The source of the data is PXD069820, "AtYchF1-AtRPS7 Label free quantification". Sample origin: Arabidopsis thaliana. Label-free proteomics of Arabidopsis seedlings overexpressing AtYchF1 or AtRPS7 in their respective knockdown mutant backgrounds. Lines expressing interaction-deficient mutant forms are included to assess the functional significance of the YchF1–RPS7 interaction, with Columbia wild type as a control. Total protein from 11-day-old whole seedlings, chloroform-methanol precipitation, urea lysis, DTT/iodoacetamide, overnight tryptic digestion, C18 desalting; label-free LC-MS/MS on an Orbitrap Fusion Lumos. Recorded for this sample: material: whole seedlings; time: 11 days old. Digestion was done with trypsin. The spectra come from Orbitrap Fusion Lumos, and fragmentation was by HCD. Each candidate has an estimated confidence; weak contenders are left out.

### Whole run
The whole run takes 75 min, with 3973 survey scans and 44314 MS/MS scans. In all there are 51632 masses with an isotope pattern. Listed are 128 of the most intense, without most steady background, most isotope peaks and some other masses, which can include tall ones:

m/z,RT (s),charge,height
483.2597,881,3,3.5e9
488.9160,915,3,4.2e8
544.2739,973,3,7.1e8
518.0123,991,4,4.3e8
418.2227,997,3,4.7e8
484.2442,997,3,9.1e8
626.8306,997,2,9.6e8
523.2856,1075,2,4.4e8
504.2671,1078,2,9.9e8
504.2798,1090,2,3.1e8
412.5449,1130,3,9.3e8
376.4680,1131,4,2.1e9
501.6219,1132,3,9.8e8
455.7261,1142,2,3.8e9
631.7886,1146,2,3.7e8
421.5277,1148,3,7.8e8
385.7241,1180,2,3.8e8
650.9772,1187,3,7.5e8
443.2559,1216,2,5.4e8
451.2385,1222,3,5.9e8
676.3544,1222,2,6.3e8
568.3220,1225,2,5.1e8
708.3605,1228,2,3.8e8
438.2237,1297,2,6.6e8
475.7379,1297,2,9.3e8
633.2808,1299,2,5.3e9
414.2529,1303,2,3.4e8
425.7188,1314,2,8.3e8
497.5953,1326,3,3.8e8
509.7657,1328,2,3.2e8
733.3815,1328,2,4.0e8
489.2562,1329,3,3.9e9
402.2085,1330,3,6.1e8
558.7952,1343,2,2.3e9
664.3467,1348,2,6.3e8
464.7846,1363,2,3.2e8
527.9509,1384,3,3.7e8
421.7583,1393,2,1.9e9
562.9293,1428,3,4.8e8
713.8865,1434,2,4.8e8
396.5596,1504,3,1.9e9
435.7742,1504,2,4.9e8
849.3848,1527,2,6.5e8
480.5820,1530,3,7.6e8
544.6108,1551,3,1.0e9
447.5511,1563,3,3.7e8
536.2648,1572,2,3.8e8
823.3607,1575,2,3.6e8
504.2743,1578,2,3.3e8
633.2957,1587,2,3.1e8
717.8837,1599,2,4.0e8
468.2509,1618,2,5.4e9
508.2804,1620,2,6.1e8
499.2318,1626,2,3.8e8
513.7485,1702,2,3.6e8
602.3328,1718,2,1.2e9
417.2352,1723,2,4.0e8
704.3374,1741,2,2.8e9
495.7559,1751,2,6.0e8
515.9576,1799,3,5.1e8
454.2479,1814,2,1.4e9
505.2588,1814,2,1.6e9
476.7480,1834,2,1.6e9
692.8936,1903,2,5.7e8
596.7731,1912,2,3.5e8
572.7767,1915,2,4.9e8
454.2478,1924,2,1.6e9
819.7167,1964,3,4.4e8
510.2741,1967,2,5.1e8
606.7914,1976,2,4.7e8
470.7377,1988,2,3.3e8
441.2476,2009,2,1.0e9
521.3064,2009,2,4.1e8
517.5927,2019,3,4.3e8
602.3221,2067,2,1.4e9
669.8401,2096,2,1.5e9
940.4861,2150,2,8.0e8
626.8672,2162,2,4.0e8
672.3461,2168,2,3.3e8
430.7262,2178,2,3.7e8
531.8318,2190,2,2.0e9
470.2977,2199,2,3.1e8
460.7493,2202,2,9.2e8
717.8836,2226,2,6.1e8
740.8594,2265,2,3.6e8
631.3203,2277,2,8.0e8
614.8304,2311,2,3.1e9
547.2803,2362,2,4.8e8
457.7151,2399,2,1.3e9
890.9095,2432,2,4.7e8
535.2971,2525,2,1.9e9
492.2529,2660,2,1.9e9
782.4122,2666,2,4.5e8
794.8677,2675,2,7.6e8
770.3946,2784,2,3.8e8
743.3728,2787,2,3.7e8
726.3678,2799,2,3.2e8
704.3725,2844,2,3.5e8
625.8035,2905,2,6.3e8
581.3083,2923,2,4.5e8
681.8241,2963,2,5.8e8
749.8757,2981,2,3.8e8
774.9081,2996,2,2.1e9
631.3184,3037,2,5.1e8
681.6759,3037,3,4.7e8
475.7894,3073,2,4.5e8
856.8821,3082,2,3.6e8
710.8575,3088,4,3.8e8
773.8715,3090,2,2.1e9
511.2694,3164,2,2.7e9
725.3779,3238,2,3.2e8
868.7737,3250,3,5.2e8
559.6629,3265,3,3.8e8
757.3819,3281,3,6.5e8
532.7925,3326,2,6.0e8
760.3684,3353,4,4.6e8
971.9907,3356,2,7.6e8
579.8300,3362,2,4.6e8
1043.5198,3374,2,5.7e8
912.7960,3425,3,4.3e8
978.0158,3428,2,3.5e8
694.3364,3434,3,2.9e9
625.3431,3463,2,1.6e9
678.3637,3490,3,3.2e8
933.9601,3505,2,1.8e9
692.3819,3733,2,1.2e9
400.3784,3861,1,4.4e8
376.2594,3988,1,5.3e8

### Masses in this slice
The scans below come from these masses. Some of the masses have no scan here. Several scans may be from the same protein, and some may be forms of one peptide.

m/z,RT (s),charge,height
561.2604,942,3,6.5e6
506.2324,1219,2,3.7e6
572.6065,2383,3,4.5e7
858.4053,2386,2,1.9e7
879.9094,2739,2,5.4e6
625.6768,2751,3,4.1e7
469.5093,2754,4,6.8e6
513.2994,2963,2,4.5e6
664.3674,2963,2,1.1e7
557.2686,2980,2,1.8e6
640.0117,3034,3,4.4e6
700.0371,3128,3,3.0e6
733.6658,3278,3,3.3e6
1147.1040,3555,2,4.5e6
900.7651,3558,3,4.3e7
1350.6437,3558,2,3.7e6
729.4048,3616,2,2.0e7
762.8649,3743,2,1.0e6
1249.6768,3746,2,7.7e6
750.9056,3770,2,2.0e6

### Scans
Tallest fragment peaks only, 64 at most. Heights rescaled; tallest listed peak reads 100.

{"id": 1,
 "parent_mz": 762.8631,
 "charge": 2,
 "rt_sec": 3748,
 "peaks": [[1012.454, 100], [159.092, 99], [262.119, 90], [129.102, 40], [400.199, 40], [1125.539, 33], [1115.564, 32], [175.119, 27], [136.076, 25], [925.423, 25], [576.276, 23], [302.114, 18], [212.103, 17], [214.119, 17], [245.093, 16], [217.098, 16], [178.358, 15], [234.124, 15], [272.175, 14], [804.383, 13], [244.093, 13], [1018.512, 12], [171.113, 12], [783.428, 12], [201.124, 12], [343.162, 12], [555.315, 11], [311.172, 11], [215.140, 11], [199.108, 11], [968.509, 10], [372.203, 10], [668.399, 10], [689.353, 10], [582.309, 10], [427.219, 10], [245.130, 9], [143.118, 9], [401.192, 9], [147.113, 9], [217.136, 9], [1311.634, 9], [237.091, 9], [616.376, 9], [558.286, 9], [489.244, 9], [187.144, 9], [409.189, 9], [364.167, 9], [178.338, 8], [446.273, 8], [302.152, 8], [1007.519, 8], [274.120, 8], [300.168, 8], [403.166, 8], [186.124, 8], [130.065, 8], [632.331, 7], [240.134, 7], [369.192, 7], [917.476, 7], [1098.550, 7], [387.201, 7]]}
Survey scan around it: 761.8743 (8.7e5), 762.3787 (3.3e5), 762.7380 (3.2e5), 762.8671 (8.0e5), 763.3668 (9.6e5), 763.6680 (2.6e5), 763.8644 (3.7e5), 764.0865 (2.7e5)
Annotation: 136.076 -> Y immonium | 159.092 -> W immonium | 175.119 -> y1 | 186.124 -> a2 | 201.124 -> internal-IS | 214.119 -> b2 | 274.120 -> internal-WS | 369.192 -> internal-WIS-H2O | 372.203 -> a3 | 387.201 -> internal-WIS | 400.199 -> b3 | 489.244 -> y4 | 576.276 -> y5 | 582.309 -> b5-H2O | 925.423 -> y7 | 1012.454 -> y8 | 1125.539 -> y9
Top candidate: (+43.01)-GIWISYWSQADR
Estimated confidence: probable, 85%
Source protein: Catalase-3 (CAT3, Q42547)

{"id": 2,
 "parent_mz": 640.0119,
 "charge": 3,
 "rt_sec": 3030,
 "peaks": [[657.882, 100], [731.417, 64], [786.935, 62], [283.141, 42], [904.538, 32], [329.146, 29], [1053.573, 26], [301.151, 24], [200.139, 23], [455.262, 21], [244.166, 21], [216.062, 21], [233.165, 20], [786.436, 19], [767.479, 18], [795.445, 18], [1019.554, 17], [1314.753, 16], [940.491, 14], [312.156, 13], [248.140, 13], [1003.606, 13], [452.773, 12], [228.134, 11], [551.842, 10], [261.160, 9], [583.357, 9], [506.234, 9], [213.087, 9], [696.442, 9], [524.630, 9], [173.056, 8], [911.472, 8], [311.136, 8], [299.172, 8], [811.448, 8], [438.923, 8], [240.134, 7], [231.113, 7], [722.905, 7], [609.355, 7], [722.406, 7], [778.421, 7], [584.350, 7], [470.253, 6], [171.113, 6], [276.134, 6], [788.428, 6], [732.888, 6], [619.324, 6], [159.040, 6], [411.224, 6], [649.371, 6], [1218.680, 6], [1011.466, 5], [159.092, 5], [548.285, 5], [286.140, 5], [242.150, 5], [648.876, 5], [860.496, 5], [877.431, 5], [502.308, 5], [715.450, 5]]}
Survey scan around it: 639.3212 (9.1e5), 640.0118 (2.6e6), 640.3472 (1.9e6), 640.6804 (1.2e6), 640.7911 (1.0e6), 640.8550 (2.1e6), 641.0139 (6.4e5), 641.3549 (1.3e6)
Annotation: 159.040 -> b1 | 171.113 -> internal-GI | 213.087 -> internal-PD | 216.062 -> b2 | 228.134 -> y4^2 | 242.150 -> internal-IQ | 244.166 -> y2 | 248.140 -> internal-QF-CO | 276.134 -> internal-QF | 299.172 -> internal-GIQ | 301.151 -> a3 | 311.136 -> b3-H2O | 312.156 -> internal-PDV | 329.146 -> b3 | 411.224 -> internal-PDVV | 452.773 -> y8^2 | 455.262 -> y4 | 502.308 -> y9^2 | 548.285 -> internal-PDVVH | 551.842 -> y10^2 | 583.357 -> y5 | 609.355 -> y11^2 | 619.324 -> internal-PDVVHA | 648.876 -> y12-H2O^2 | 649.371 -> y12-NH3^2 | 657.882 -> y12^2 | 696.442 -> y6 | 722.406 -> y13-H2O^2 | 722.905 -> y13-NH3^2 | 731.417 -> y13^2 | 767.479 -> y7 | 786.436 -> y14-H2O^2 | 786.935 -> y14-NH3^2 | 795.445 -> y14^2 | 904.538 -> y8 | 1003.606 -> y9 | 1314.753 -> y12
Top candidate: (+43.01)-DGIQFPDVVHALKPNPK
Estimated confidence: favoured, 80%
Source protein: Catalase-3 (CAT3, Q42547), if the peptide is right

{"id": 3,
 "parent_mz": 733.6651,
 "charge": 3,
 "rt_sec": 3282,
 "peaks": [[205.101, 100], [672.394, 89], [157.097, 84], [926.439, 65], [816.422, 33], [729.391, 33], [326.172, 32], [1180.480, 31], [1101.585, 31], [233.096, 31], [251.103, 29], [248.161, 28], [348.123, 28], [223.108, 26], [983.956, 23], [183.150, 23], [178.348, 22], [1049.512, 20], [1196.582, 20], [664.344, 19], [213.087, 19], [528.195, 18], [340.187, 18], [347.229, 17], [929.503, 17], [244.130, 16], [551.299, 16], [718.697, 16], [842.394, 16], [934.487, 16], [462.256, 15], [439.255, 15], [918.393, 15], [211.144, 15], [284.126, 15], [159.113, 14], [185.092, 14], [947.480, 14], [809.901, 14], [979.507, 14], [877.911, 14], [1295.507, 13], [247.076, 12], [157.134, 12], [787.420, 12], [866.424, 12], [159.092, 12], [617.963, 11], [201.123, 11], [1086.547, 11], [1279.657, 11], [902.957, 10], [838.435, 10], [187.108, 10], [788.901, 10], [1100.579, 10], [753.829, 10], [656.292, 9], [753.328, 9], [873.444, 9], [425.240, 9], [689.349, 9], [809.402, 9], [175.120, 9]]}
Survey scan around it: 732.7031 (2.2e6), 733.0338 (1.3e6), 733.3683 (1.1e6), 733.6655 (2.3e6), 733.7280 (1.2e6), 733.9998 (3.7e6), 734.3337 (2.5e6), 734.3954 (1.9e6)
Annotation: 205.101 -> a2 | 233.096 -> b2 | 248.161 -> y2 | 284.126 -> internal-DPA | 326.172 -> internal-DPL | 347.229 -> y3 | 348.123 -> b3 | 425.240 -> internal-PLDV | 462.256 -> y4 | 528.195 -> internal-PADED | 617.963 -> y16^3 | 656.292 -> internal-PADEDK | 672.394 -> y6 | 787.420 -> y7 | 842.394 -> y14^2 | 877.911 -> y15^2 | 926.439 -> y16^2 | 934.487 -> y8 | 983.956 -> y17^2 | 1049.512 -> y9 | 1196.582 -> y10
Top candidate: TMDPADEDKFDFDPLDVTK
Estimated confidence: secure, 99%
Source protein: Catalase-3 (CAT3, Q42547)

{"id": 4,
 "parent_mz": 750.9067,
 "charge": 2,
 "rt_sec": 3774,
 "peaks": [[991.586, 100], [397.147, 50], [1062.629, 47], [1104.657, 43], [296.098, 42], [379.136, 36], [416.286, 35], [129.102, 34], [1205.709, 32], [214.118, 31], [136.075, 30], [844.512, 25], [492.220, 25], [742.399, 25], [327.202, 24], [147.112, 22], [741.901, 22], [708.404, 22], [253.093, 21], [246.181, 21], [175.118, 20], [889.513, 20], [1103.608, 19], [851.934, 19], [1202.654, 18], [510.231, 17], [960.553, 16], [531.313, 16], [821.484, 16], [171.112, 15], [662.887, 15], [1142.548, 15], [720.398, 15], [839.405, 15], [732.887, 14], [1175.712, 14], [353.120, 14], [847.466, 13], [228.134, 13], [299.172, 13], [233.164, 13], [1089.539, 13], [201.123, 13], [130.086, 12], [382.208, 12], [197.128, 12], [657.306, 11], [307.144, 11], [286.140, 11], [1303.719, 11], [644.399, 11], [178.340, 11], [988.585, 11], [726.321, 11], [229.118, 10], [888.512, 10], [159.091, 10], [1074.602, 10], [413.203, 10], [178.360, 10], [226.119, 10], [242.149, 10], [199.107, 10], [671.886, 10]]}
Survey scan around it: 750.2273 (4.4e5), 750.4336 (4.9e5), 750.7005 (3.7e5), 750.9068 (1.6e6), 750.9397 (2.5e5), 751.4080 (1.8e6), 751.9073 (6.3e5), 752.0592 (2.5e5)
Annotation: 129.102 -> y1-H2O | 130.086 -> y1-NH3 | 147.112 -> y1 | 171.112 -> internal-GL | 201.123 -> internal-SL | 229.118 -> internal-ID | 246.181 -> y2 | 286.140 -> internal-IDG | 296.098 -> b2 | 379.136 -> b3-H2O | 397.147 -> b3 | 416.286 -> y4 | 492.220 -> b4-H2O | 510.231 -> b4 | 531.313 -> y5 | 644.399 -> y6 | 657.306 -> b5 | 662.887 -> y12-H2O^2 | 671.886 -> y12^2 | 726.321 -> b6-H2O | 741.901 -> precursor-H2O^2 | 742.399 -> precursor-NH3^2 | 839.405 -> b7-H2O | 844.512 -> y8 | 991.586 -> y9 | 1104.657 -> y10 | 1142.548 -> b10 | 1205.709 -> y11
Top candidate: (+43.01)-DHTIFSLIDGLVK
Estimated confidence: probable, 90%
Source protein: Large ribosomal subunit protein bL27c (RPL27, Q9FLN4)

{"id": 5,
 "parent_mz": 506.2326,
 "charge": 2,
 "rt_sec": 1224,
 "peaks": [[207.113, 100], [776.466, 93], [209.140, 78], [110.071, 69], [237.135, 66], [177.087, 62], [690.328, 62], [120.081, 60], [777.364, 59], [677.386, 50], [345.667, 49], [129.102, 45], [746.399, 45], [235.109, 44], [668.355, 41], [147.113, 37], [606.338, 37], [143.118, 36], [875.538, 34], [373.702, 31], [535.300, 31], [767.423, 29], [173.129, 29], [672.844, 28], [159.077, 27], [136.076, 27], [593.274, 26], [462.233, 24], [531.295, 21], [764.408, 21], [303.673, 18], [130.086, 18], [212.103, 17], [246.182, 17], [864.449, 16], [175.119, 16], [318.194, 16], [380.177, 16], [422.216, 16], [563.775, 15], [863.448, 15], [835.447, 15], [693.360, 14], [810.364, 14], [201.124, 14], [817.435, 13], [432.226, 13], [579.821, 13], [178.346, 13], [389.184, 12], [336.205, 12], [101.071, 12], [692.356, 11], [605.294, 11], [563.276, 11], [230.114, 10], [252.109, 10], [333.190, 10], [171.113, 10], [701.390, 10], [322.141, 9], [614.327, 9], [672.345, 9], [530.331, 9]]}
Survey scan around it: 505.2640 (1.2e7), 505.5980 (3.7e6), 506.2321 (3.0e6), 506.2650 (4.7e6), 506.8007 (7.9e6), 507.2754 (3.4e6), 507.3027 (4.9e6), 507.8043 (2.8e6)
Annotation: 120.081 -> F immonium | 175.119 -> y1 | 207.113 -> a2 | 235.109 -> b2 | 322.141 -> b3 | 333.190 -> y3 | 345.667 -> y6^2 | 380.177 -> y7-H2O^2 | 389.184 -> y7^2 | 462.233 -> y4 | 593.274 -> y5 | 690.328 -> y6 | 777.364 -> y7
Top candidate: SFSPMESAR
Estimated confidence: secure, 99%
Source protein: Cell division protein FtsZ homolog 1, chloroplastic (FTSZ1, Q42545)

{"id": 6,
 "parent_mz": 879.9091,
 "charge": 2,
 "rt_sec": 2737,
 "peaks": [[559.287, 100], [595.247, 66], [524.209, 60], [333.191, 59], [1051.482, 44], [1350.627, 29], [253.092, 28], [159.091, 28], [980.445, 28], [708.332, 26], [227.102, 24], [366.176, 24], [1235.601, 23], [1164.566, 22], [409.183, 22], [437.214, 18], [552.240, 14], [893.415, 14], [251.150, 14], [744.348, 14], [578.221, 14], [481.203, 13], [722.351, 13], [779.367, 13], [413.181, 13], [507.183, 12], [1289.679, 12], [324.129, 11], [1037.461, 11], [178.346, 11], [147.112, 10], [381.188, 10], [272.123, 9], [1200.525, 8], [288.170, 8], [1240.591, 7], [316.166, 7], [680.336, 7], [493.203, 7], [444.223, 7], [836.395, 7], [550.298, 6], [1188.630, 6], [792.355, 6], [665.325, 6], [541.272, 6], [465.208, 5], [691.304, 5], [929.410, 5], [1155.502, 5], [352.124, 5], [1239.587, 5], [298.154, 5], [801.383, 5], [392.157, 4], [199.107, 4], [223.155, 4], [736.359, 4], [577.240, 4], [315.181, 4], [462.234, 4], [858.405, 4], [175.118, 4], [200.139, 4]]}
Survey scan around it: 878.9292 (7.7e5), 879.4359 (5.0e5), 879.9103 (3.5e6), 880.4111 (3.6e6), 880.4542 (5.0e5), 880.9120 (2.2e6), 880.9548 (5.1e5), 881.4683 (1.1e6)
Annotation: 147.112 -> y1 | 159.091 -> W immonium | 199.107 -> internal-PE-CO | 223.155 -> internal-LH-CO | 227.102 -> internal-PE | 251.150 -> internal-LH | 253.092 -> internal-HD | 272.123 -> b2 | 315.181 -> y2-H2O | 316.166 -> y2-NH3 | 324.129 -> internal-HDA | 333.191 -> y2 | 366.176 -> internal-LHD | 381.188 -> a3 | 409.183 -> b3 | 413.181 -> internal-PEW | 437.214 -> internal-LHDA | 444.223 -> y3-H2O | 462.234 -> y3 | 524.209 -> b4 | 541.272 -> y4-H2O | 559.287 -> y4 | 577.240 -> b5-H2O | 595.247 -> b5 | 680.336 -> a6 | 708.332 -> b6 | 722.351 -> y5 | 744.348 -> y13^2 | 779.367 -> b7 | 836.395 -> y6 | 893.415 -> y7 | 980.445 -> y8 | 1037.461 -> b10 | 1051.482 -> y9 | 1164.566 -> y10 | 1200.525 -> b11 | 1235.601 -> y11 | 1350.627 -> y12
Top candidate: (+43.01)-DLHDAIASGNYPEWK
Estimated confidence: probable, 90%
Source protein: Catalase-3 (CAT3, Q42547)

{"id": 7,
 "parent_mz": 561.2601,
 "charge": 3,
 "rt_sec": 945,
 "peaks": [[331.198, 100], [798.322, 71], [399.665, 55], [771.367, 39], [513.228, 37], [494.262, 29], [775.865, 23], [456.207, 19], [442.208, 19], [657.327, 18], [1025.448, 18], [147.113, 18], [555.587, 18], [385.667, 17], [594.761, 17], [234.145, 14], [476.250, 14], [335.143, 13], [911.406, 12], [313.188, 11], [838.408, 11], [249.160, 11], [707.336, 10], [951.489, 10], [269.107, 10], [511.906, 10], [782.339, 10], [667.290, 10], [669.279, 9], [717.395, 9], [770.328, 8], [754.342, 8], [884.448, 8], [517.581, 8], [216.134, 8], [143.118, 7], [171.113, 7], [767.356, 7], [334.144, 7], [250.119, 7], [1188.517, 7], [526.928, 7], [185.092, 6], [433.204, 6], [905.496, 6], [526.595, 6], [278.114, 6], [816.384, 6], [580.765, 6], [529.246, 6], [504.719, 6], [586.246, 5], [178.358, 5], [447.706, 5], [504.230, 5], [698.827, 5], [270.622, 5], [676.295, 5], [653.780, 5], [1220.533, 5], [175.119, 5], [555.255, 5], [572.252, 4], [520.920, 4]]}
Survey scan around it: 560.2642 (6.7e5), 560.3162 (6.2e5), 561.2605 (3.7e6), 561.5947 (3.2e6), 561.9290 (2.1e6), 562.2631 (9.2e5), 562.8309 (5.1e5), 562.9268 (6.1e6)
Annotation: 147.113 -> y1 | 185.092 -> internal-PS | 216.134 -> y2-H2O | 234.145 -> y2 | 250.119 -> internal-NY-CO | 269.107 -> b2 | 270.622 -> b4^2 | 278.114 -> internal-NY | 313.188 -> y3-H2O | 331.198 -> y3 | 335.143 -> b5^2 | 399.665 -> b6^2 | 456.207 -> b7^2 | 476.250 -> y4-H2O | 494.262 -> y4 | 504.719 -> b8-NH3^2 | 513.228 -> b8^2 | 517.581 -> y12^3 | 555.255 -> precursor-H2O^3 | 555.587 -> precursor-NH3^3 | 586.246 -> b9-NH3^2 | 594.761 -> b9^2 | 657.327 -> y5 | 667.290 -> b10-H2O^2 | 669.279 -> b5 | 676.295 -> b10^2 | 698.827 -> y11-NH3^2 | 707.336 -> y11^2 | 754.342 -> y6-NH3 | 767.356 -> y12-NH3^2 | 770.328 -> a6 | 771.367 -> y6 | 775.865 -> y12^2 | 798.322 -> b6 | 884.448 -> y7 | 911.406 -> b7 | 1025.448 -> b8 | 1188.517 -> b9
Top candidate: MHRDEEINYYPSK
Estimated confidence: secure, 99%
Source protein: Catalase-3 (CAT3, Q42547)

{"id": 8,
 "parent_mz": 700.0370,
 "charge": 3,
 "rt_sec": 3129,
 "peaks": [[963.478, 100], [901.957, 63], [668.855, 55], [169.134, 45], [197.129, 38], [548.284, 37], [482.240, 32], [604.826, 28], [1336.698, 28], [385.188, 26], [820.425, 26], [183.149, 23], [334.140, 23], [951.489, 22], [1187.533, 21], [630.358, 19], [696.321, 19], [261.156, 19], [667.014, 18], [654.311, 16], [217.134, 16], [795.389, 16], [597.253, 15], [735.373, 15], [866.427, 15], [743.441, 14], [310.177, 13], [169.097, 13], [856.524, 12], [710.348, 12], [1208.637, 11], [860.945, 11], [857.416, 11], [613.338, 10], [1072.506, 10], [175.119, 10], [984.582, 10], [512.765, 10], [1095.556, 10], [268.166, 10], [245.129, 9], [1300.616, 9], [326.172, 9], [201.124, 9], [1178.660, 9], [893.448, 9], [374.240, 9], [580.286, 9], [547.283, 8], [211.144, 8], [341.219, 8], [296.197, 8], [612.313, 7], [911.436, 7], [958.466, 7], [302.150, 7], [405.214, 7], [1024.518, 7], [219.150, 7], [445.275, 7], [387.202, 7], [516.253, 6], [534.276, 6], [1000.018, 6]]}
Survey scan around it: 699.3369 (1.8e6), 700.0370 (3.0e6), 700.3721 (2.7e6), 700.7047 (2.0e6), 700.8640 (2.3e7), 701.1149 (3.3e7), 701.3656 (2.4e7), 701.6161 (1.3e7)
Annotation: 169.134 -> a2 | 197.129 -> b2 | 261.156 -> y3 | 296.197 -> b3 | 374.240 -> y4 | 445.275 -> y5 | 630.358 -> y7 | 667.014 -> y19^3 | 735.373 -> y14^2 | 743.441 -> y8 | 820.425 -> y16^2 | 856.524 -> y9 | 893.448 -> y17-NH3^2 | 901.957 -> y17^2 | 951.489 -> y18^2 | 984.582 -> y10 | 1000.018 -> y19^2 | 1178.660 -> y12
Top candidate: VPVYGIC(+57.02)MGHQLLGQALGGK
Estimated confidence: secure, 99%
Source protein: Carbamoyl phosphate synthase small chain, chloroplastic (CARA, Q9LVW7)
Probably mixed in: GEHKQPAYLALQPFGTVPAVVDGDYK/4 at m/z 700.86, with 310.177 -> y2 | 580.286 -> b5 | 597.253 -> y5 | 696.321 -> y6 | 795.389 -> y7 | 866.427 -> y8 | 911.436 -> b8 | 963.478 -> y9 | 1024.518 -> b9 | 1095.556 -> b10 | 1208.637 -> b11 | 1336.698 -> b12

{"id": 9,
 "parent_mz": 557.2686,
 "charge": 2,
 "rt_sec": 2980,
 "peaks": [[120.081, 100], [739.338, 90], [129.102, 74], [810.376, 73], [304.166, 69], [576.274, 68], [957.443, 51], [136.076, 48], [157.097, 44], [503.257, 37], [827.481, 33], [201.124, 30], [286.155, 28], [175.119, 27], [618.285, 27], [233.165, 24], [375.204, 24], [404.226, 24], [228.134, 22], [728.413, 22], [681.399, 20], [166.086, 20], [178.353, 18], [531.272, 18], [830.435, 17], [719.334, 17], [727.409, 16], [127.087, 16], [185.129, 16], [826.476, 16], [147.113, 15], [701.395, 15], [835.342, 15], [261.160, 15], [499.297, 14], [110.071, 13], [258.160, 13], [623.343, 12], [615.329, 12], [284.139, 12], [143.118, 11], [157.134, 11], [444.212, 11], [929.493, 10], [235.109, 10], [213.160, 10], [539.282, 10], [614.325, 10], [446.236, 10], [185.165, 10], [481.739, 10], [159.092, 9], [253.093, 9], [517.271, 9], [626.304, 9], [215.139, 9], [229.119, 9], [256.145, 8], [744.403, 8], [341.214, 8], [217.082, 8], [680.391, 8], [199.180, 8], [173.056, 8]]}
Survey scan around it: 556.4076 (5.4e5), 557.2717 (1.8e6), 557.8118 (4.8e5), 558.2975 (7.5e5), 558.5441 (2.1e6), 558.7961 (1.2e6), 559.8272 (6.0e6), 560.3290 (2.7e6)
Annotation: 120.081 -> F immonium | 129.102 -> a1 | 136.076 -> Y immonium | 157.097 -> b1 | 173.056 -> internal-GD | 175.119 -> y1 | 217.082 -> internal-DT | 235.109 -> internal-AY | 286.155 -> b2-H2O | 304.166 -> b2 | 375.204 -> b3 | 404.226 -> y3 | 576.274 -> y5 | 739.338 -> y6 | 810.376 -> y7 | 957.443 -> y8
Top candidate: (+43.01)-IFAYGDTQR
Estimated confidence: probable, 90%
Source protein: Catalase-3 (CAT3, Q42547)

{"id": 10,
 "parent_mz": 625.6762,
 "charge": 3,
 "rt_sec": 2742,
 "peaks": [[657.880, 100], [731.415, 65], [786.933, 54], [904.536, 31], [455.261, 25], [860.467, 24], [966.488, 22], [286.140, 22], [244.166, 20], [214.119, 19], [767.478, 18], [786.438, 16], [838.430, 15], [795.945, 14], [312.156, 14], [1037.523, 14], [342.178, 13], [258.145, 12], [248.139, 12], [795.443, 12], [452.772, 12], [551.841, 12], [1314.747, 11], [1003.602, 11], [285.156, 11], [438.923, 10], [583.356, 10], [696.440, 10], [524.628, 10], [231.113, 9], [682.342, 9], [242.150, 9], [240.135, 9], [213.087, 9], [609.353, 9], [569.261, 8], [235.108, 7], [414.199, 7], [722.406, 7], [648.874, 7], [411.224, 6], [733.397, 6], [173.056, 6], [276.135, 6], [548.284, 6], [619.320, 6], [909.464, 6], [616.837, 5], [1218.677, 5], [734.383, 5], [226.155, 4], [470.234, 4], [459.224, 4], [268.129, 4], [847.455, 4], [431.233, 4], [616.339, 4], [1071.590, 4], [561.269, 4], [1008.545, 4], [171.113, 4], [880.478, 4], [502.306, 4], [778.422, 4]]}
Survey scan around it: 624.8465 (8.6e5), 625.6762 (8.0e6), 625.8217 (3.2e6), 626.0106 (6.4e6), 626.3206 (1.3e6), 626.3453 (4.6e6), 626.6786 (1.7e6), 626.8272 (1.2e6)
Annotation: 171.113 -> internal-GI | 173.056 -> b2 | 213.087 -> internal-PD | 226.155 -> y2-H2O | 242.150 -> internal-IQ | 244.166 -> y2 | 248.139 -> internal-QF-CO | 258.145 -> a3 | 268.129 -> b3-H2O | 276.135 -> internal-QF | 286.140 -> b3 | 312.156 -> internal-PDV | 411.224 -> internal-PDVV | 414.199 -> b4 | 452.772 -> y8^2 | 455.261 -> y4 | 459.224 -> internal-FPDV | 502.306 -> y9^2 | 548.284 -> internal-PDVVH | 551.841 -> y10^2 | 561.269 -> b5 | 583.356 -> y5 | 609.353 -> y11^2 | 619.320 -> internal-PDVVHA | 648.874 -> y12-H2O^2 | 657.880 -> y12^2 | 696.440 -> y6 | 722.406 -> y13-H2O^2 | 731.415 -> y13^2 | 767.478 -> y7 | 786.438 -> y14-H2O^2 | 786.933 -> y14-NH3^2 | 795.443 -> y14^2 | 795.945 -> y14^2 13C | 904.536 -> y8 | 1003.602 -> y9 | 1314.747 -> y12
Top candidate: DGIQFPDVVHALKPNPK
Estimated confidence: secure, 99%
Source protein: Catalase-3 (CAT3, Q42547)

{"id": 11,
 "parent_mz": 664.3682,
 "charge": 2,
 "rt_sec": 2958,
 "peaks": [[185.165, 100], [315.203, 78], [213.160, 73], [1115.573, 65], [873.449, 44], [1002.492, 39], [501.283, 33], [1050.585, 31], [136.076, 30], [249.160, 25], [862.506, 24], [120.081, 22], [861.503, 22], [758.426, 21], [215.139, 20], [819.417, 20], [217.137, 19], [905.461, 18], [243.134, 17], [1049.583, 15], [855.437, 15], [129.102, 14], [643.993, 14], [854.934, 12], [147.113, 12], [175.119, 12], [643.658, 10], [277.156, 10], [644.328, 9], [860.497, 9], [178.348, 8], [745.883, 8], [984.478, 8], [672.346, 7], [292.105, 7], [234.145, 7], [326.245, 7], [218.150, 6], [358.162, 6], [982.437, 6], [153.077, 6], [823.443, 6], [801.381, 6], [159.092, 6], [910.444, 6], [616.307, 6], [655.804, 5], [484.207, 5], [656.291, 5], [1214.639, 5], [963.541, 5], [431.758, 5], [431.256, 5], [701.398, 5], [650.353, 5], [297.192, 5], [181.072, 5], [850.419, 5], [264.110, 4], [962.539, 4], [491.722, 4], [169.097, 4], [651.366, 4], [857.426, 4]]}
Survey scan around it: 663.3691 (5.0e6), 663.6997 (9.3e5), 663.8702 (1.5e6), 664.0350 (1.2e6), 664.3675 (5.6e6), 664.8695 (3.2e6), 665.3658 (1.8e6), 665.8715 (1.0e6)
Annotation: 129.102 -> y1-H2O | 147.113 -> y1 | 159.092 -> W immonium | 169.097 -> internal-PA | 185.165 -> a2 | 213.160 -> b2 | 215.139 -> internal-LE-CO | 218.150 -> y2 | 243.134 -> internal-LE | 297.192 -> y3-H2O | 315.203 -> y3 | 326.245 -> b3 | 358.162 -> internal-LED | 501.283 -> y4 | 701.398 -> y6 | 758.426 -> y7 | 855.437 -> y8-H2O | 873.449 -> y8 | 984.478 -> y9-H2O | 1002.492 -> y9 | 1115.573 -> y10 | 1214.639 -> y11
Top candidate: LVLEDGSIWPAK
Estimated confidence: secure, 99%
Source protein: Carbamoyl phosphate synthase small chain, chloroplastic (CARA, Q9LVW7)

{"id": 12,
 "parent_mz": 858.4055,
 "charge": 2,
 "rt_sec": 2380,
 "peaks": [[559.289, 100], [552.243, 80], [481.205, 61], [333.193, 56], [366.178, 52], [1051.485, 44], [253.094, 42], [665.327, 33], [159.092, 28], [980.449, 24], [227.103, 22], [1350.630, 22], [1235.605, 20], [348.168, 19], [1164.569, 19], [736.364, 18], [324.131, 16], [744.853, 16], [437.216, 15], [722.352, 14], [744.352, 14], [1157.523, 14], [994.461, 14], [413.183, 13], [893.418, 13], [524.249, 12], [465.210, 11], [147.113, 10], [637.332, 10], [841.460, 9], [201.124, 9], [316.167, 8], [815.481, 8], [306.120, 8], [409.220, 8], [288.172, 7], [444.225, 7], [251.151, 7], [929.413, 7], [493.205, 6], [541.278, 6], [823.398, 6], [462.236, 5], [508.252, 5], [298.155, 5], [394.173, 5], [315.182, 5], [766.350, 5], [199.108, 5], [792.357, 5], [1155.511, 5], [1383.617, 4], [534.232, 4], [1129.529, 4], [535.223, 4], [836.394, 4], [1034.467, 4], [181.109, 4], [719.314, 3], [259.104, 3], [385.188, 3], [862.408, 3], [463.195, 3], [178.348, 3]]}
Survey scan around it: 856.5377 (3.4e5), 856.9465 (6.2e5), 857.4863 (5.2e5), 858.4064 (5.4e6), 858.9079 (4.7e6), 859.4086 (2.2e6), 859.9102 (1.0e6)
Against scan 6, this peptide measures about 43.01 Da lighter. Shared peaks include scan 6's y6, y7, y8, y9, y10, y11, y12 and y13^2. Moved by the same mass: that scan's b3 to 366.178, b4 to 481.205, b5 to 552.243, b6 to 665.327, b7 to 736.364.
Annotation: 147.113 -> y1 | 159.092 -> W immonium | 199.108 -> internal-PE-CO | 201.124 -> a2 | 227.103 -> internal-PE | 251.151 -> internal-LH | 253.094 -> internal-HD | 259.104 -> internal-SGN | 315.182 -> y2-H2O | 316.167 -> y2-NH3 | 324.131 -> internal-HDA | 333.193 -> y2 | 348.168 -> b3-H2O | 366.178 -> b3 | 413.183 -> internal-PEW | 437.216 -> internal-LHDA | 444.225 -> y3-H2O | 462.236 -> y3 | 463.195 -> b4-H2O | 481.205 -> b4 | 524.249 -> a5 | 534.232 -> b5-H2O | 541.278 -> y4-H2O | 552.243 -> b5 | 559.289 -> y4 | 637.332 -> a6 | 665.327 -> b6 | 722.352 -> y5 | 736.364 -> b7 | 744.352 -> y13^2 | 744.853 -> y13^2 13C | 823.398 -> b8 | 836.394 -> y6 | 862.408 -> b9-H2O | 893.418 -> y7 | 980.449 -> y8 | 994.461 -> b10 | 1034.467 -> y9-NH3 | 1051.485 -> y9 | 1129.529 -> a11 | 1157.523 -> b11 | 1164.569 -> y10 | 1235.605 -> y11 | 1350.630 -> y12 | 1383.617 -> b13
Top candidate: DLHDAIASGNYPEWK
Estimated confidence: secure, 99%
Source protein: Catalase-3 (CAT3, Q42547)

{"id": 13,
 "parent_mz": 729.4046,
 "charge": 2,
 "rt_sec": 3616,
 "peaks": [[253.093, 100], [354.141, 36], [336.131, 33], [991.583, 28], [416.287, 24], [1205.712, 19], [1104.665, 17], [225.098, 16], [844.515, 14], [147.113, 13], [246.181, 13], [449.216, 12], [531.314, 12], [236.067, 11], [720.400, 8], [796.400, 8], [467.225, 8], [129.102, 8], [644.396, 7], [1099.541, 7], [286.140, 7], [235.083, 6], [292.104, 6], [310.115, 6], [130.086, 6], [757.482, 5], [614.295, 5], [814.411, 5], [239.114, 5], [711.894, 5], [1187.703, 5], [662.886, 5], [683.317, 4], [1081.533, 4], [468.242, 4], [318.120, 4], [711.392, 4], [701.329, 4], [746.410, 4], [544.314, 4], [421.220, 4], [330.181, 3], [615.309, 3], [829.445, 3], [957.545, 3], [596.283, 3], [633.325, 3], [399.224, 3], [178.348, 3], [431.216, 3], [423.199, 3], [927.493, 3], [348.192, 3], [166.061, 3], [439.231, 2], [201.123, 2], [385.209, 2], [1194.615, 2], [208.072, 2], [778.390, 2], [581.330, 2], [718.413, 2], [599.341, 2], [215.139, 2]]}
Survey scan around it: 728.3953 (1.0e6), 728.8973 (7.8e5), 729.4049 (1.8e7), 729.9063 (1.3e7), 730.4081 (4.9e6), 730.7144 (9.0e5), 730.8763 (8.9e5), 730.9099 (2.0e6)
Relative to scan 4, this peptide measures about 43.00 Da lighter. Recurring here: scan 4's y2, y4, y5, y6, y8, y9, y10 and y11. Moved by the same mass: scan 4's b2 to 253.093, b3 to 354.141, b4 to 467.225, b5 to 614.295, b10 to 1099.541.
Annotation: 129.102 -> y1-H2O | 130.086 -> y1-NH3 | 147.113 -> y1 | 201.123 -> internal-SL | 215.139 -> internal-TI | 225.098 -> a2 | 235.083 -> b2-H2O | 239.114 -> internal-HT | 246.181 -> y2 | 253.093 -> b2 | 286.140 -> internal-IDG | 330.181 -> internal-IFS-H2O | 336.131 -> b3-H2O | 348.192 -> internal-IFS | 354.141 -> b3 | 385.209 -> internal-DGLV | 399.224 -> internal-LIDG | 416.287 -> y4 | 439.231 -> a4 | 449.216 -> b4-H2O | 467.225 -> b4 | 531.314 -> y5 | 596.283 -> b5-H2O | 614.295 -> b5 | 644.396 -> y6 | 662.886 -> y12-H2O^2 | 683.317 -> b6-H2O | 701.329 -> b6 | 720.400 -> precursor-H2O^2 | 757.482 -> y7 | 796.400 -> b7-H2O | 814.411 -> b7 | 844.515 -> y8 | 927.493 -> b8 | 991.583 -> y9 | 1081.533 -> b10-H2O | 1099.541 -> b10 | 1104.665 -> y10 | 1187.703 -> y11-H2O | 1194.615 -> b11-H2O | 1205.712 -> y11
Top candidate: DHTIFSLIDGLVK
Estimated confidence: secure, 99%
Source protein: Large ribosomal subunit protein bL27c (RPL27, Q9FLN4)

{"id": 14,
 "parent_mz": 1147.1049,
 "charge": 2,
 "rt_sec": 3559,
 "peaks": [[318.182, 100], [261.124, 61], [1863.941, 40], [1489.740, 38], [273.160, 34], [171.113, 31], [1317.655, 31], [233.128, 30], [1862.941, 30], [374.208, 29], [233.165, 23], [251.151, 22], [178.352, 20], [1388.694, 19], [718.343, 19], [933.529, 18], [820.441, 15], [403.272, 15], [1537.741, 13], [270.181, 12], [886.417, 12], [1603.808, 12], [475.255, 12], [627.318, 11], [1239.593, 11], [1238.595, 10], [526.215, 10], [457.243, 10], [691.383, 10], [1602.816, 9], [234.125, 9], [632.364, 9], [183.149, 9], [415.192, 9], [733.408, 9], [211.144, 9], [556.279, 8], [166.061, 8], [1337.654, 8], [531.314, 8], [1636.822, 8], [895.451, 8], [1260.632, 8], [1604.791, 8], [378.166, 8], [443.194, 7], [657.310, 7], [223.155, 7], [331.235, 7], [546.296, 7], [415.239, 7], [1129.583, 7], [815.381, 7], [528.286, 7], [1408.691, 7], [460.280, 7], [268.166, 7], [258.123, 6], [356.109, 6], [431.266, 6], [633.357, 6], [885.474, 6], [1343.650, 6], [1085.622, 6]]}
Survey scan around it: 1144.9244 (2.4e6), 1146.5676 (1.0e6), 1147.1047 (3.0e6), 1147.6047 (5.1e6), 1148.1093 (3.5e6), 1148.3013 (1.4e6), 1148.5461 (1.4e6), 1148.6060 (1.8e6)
Annotation: 171.113 -> b2 | 318.182 -> b3 | 331.235 -> y3 | 374.208 -> internal-IPY | 403.272 -> a4 | 431.266 -> b4 | 460.280 -> y4 | 475.255 -> internal-PYIT | 531.314 -> y5 | 546.296 -> internal-PYITA | 632.364 -> y6 | 691.383 -> b6 | 733.408 -> y7 | 820.441 -> y8 | 933.529 -> y9 | 1260.632 -> y12 | 1317.655 -> y13 | 1388.694 -> y14 | 1489.740 -> y15 | 1602.816 -> y16 | 1603.808 -> y16 13C | 1862.941 -> y18 | 1863.941 -> y18 13C
Top candidate: VAFIPYITAGDPDLSTTAEALK
Estimated confidence: secure, 99%
Source protein: Tryptophan synthase alpha chain, chloroplastic (TSA1, Q42529)

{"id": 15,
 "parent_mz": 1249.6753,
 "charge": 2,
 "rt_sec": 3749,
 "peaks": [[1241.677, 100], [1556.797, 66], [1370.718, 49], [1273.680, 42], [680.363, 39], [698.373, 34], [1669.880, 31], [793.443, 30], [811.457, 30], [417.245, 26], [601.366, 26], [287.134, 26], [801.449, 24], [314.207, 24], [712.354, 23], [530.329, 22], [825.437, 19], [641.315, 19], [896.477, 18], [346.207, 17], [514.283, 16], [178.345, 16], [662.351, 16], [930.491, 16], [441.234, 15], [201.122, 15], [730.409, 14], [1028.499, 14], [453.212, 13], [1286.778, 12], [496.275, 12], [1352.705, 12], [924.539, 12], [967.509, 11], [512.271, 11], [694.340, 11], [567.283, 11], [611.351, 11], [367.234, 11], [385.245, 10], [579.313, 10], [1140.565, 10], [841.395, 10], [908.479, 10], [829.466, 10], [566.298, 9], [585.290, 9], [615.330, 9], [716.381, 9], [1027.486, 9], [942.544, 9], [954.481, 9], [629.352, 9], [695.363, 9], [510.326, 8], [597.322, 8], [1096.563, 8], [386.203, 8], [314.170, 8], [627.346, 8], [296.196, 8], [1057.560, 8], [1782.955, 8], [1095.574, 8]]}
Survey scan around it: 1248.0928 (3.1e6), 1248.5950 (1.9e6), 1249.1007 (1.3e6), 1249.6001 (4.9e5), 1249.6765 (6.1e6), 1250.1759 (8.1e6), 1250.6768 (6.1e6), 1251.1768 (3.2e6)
Annotation: 453.212 -> b5-NH3 | 566.298 -> b6-NH3 | 579.313 -> y5 | 694.340 -> y6 | 1095.574 -> b11-NH3 | 1273.680 -> y12
Top candidate: QGVQGISDIITIPGLVNVDFADVK
Estimated confidence: uncertain, 60%
Source protein: Cell division protein FtsZ homolog 1, chloroplastic (FTSZ1, Q42545), if the peptide is right

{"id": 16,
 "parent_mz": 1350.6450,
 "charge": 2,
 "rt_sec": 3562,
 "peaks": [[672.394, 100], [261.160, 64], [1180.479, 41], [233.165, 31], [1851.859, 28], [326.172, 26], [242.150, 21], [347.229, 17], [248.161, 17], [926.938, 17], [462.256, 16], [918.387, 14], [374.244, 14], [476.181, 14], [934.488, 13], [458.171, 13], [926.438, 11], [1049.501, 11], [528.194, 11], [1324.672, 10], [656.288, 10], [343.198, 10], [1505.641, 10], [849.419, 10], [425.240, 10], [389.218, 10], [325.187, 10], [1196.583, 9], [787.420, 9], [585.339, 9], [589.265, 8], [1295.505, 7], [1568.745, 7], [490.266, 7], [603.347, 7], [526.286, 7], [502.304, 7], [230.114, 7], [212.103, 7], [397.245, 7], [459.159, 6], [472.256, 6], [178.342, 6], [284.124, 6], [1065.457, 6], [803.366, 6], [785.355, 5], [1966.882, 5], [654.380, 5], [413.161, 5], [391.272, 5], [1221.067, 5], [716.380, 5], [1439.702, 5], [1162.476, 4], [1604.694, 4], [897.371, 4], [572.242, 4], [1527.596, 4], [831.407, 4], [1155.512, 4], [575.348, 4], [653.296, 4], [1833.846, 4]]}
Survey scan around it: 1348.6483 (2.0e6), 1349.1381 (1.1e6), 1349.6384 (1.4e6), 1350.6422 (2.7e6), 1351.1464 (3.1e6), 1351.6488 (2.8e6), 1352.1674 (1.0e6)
Against scan 3, the neutral mass is about 501.30 Da heavier. Recurring here: that scan's y2, y3, y4, y6, y7, y8, y10 and y16^2. Moved by the same mass: scan 3's b3 to 849.419 (b7 here).
Annotation: 212.103 -> internal-QT-H2O | 230.114 -> internal-QT | 233.165 -> a2 | 242.150 -> internal-IQ | 248.161 -> y2 | 261.160 -> b2 | 284.124 -> internal-DPA | 325.187 -> internal-IQT-H2O | 326.172 -> internal-DPL | 343.198 -> internal-IQT | 347.229 -> y3 | 374.244 -> b3 | 389.218 -> internal-FIQ | 425.240 -> internal-PLDV | 462.256 -> y4 | 476.181 -> internal-QTMD | 490.266 -> internal-FIQT | 502.304 -> b4 | 526.286 -> internal-PLDVT | 528.194 -> internal-PADED | 585.339 -> b5-H2O | 603.347 -> b5 | 654.380 -> y6-H2O | 656.288 -> internal-PADEDK | 672.394 -> y6 | 716.380 -> b6-H2O | 787.420 -> y7 | 831.407 -> b7-H2O | 849.419 -> b7 | 926.438 -> y16^2 | 926.938 -> y16^2 13C | 934.488 -> y8 | 1155.512 -> y20-NH3^2 | 1196.583 -> y10 | 1324.672 -> y11 | 1439.702 -> y12 | 1568.745 -> y13 | 1833.846 -> y16-H2O | 1851.859 -> y16 | 1966.882 -> y17
Top candidate: LFIQTMDPADEDKFDFDPLDVTK
Estimated confidence: secure, 99%
Source protein: Catalase-3 (CAT3, Q42547)

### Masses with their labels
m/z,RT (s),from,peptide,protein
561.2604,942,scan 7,MHRDEEINYYPSK,CAT3
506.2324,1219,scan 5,SFSPMESAR,FTSZ1
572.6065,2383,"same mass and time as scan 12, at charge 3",DLHDAIASGNYPEWK,CAT3
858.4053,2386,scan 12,DLHDAIASGNYPEWK,CAT3
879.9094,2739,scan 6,(+43.01)-DLHDAIASGNYPEWK,CAT3
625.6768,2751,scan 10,DGIQFPDVVHALKPNPK,CAT3
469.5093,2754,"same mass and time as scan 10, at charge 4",DGIQFPDVVHALKPNPK,CAT3
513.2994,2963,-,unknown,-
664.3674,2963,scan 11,LVLEDGSIWPAK,CARA
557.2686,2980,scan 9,(+43.01)-IFAYGDTQR,CAT3
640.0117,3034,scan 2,(+43.01)-DGIQFPDVVHALKPNPK (uncertain),"CAT3, if the peptide is right"
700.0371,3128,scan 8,VPVYGIC(+57.02)MGHQLLGQALGGK,CARA
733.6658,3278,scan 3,TMDPADEDKFDFDPLDVTK,CAT3
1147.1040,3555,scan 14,VAFIPYITAGDPDLSTTAEALK,TSA1
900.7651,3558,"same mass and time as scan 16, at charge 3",LFIQTMDPADEDKFDFDPLDVTK,CAT3
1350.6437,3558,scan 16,LFIQTMDPADEDKFDFDPLDVTK,CAT3
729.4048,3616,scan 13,DHTIFSLIDGLVK,RPL27
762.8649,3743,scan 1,(+43.01)-GIWISYWSQADR,CAT3
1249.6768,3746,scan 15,QGVQGISDIITIPGLVNVDFADVK (uncertain),"FTSZ1, if the peptide is right"
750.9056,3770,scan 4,(+43.01)-DHTIFSLIDGLVK,RPL27

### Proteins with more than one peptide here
- Scans 1, 3, 6, 7, 9, 10, 12 and 16: 7 peptides of Catalase-3 (CAT3, Q42547). These scans cover residues 147-163, 254-291, 345-353, 384-396 and 465-476 of its 492 residues. Scan 2 may belong here too.
- Scans 8 and 11: 2 peptides of Carbamoyl phosphate synthase small chain, chloroplastic (CARA, Q9LVW7). These scans cover residues 60-71 and 312-331 of its 430 residues.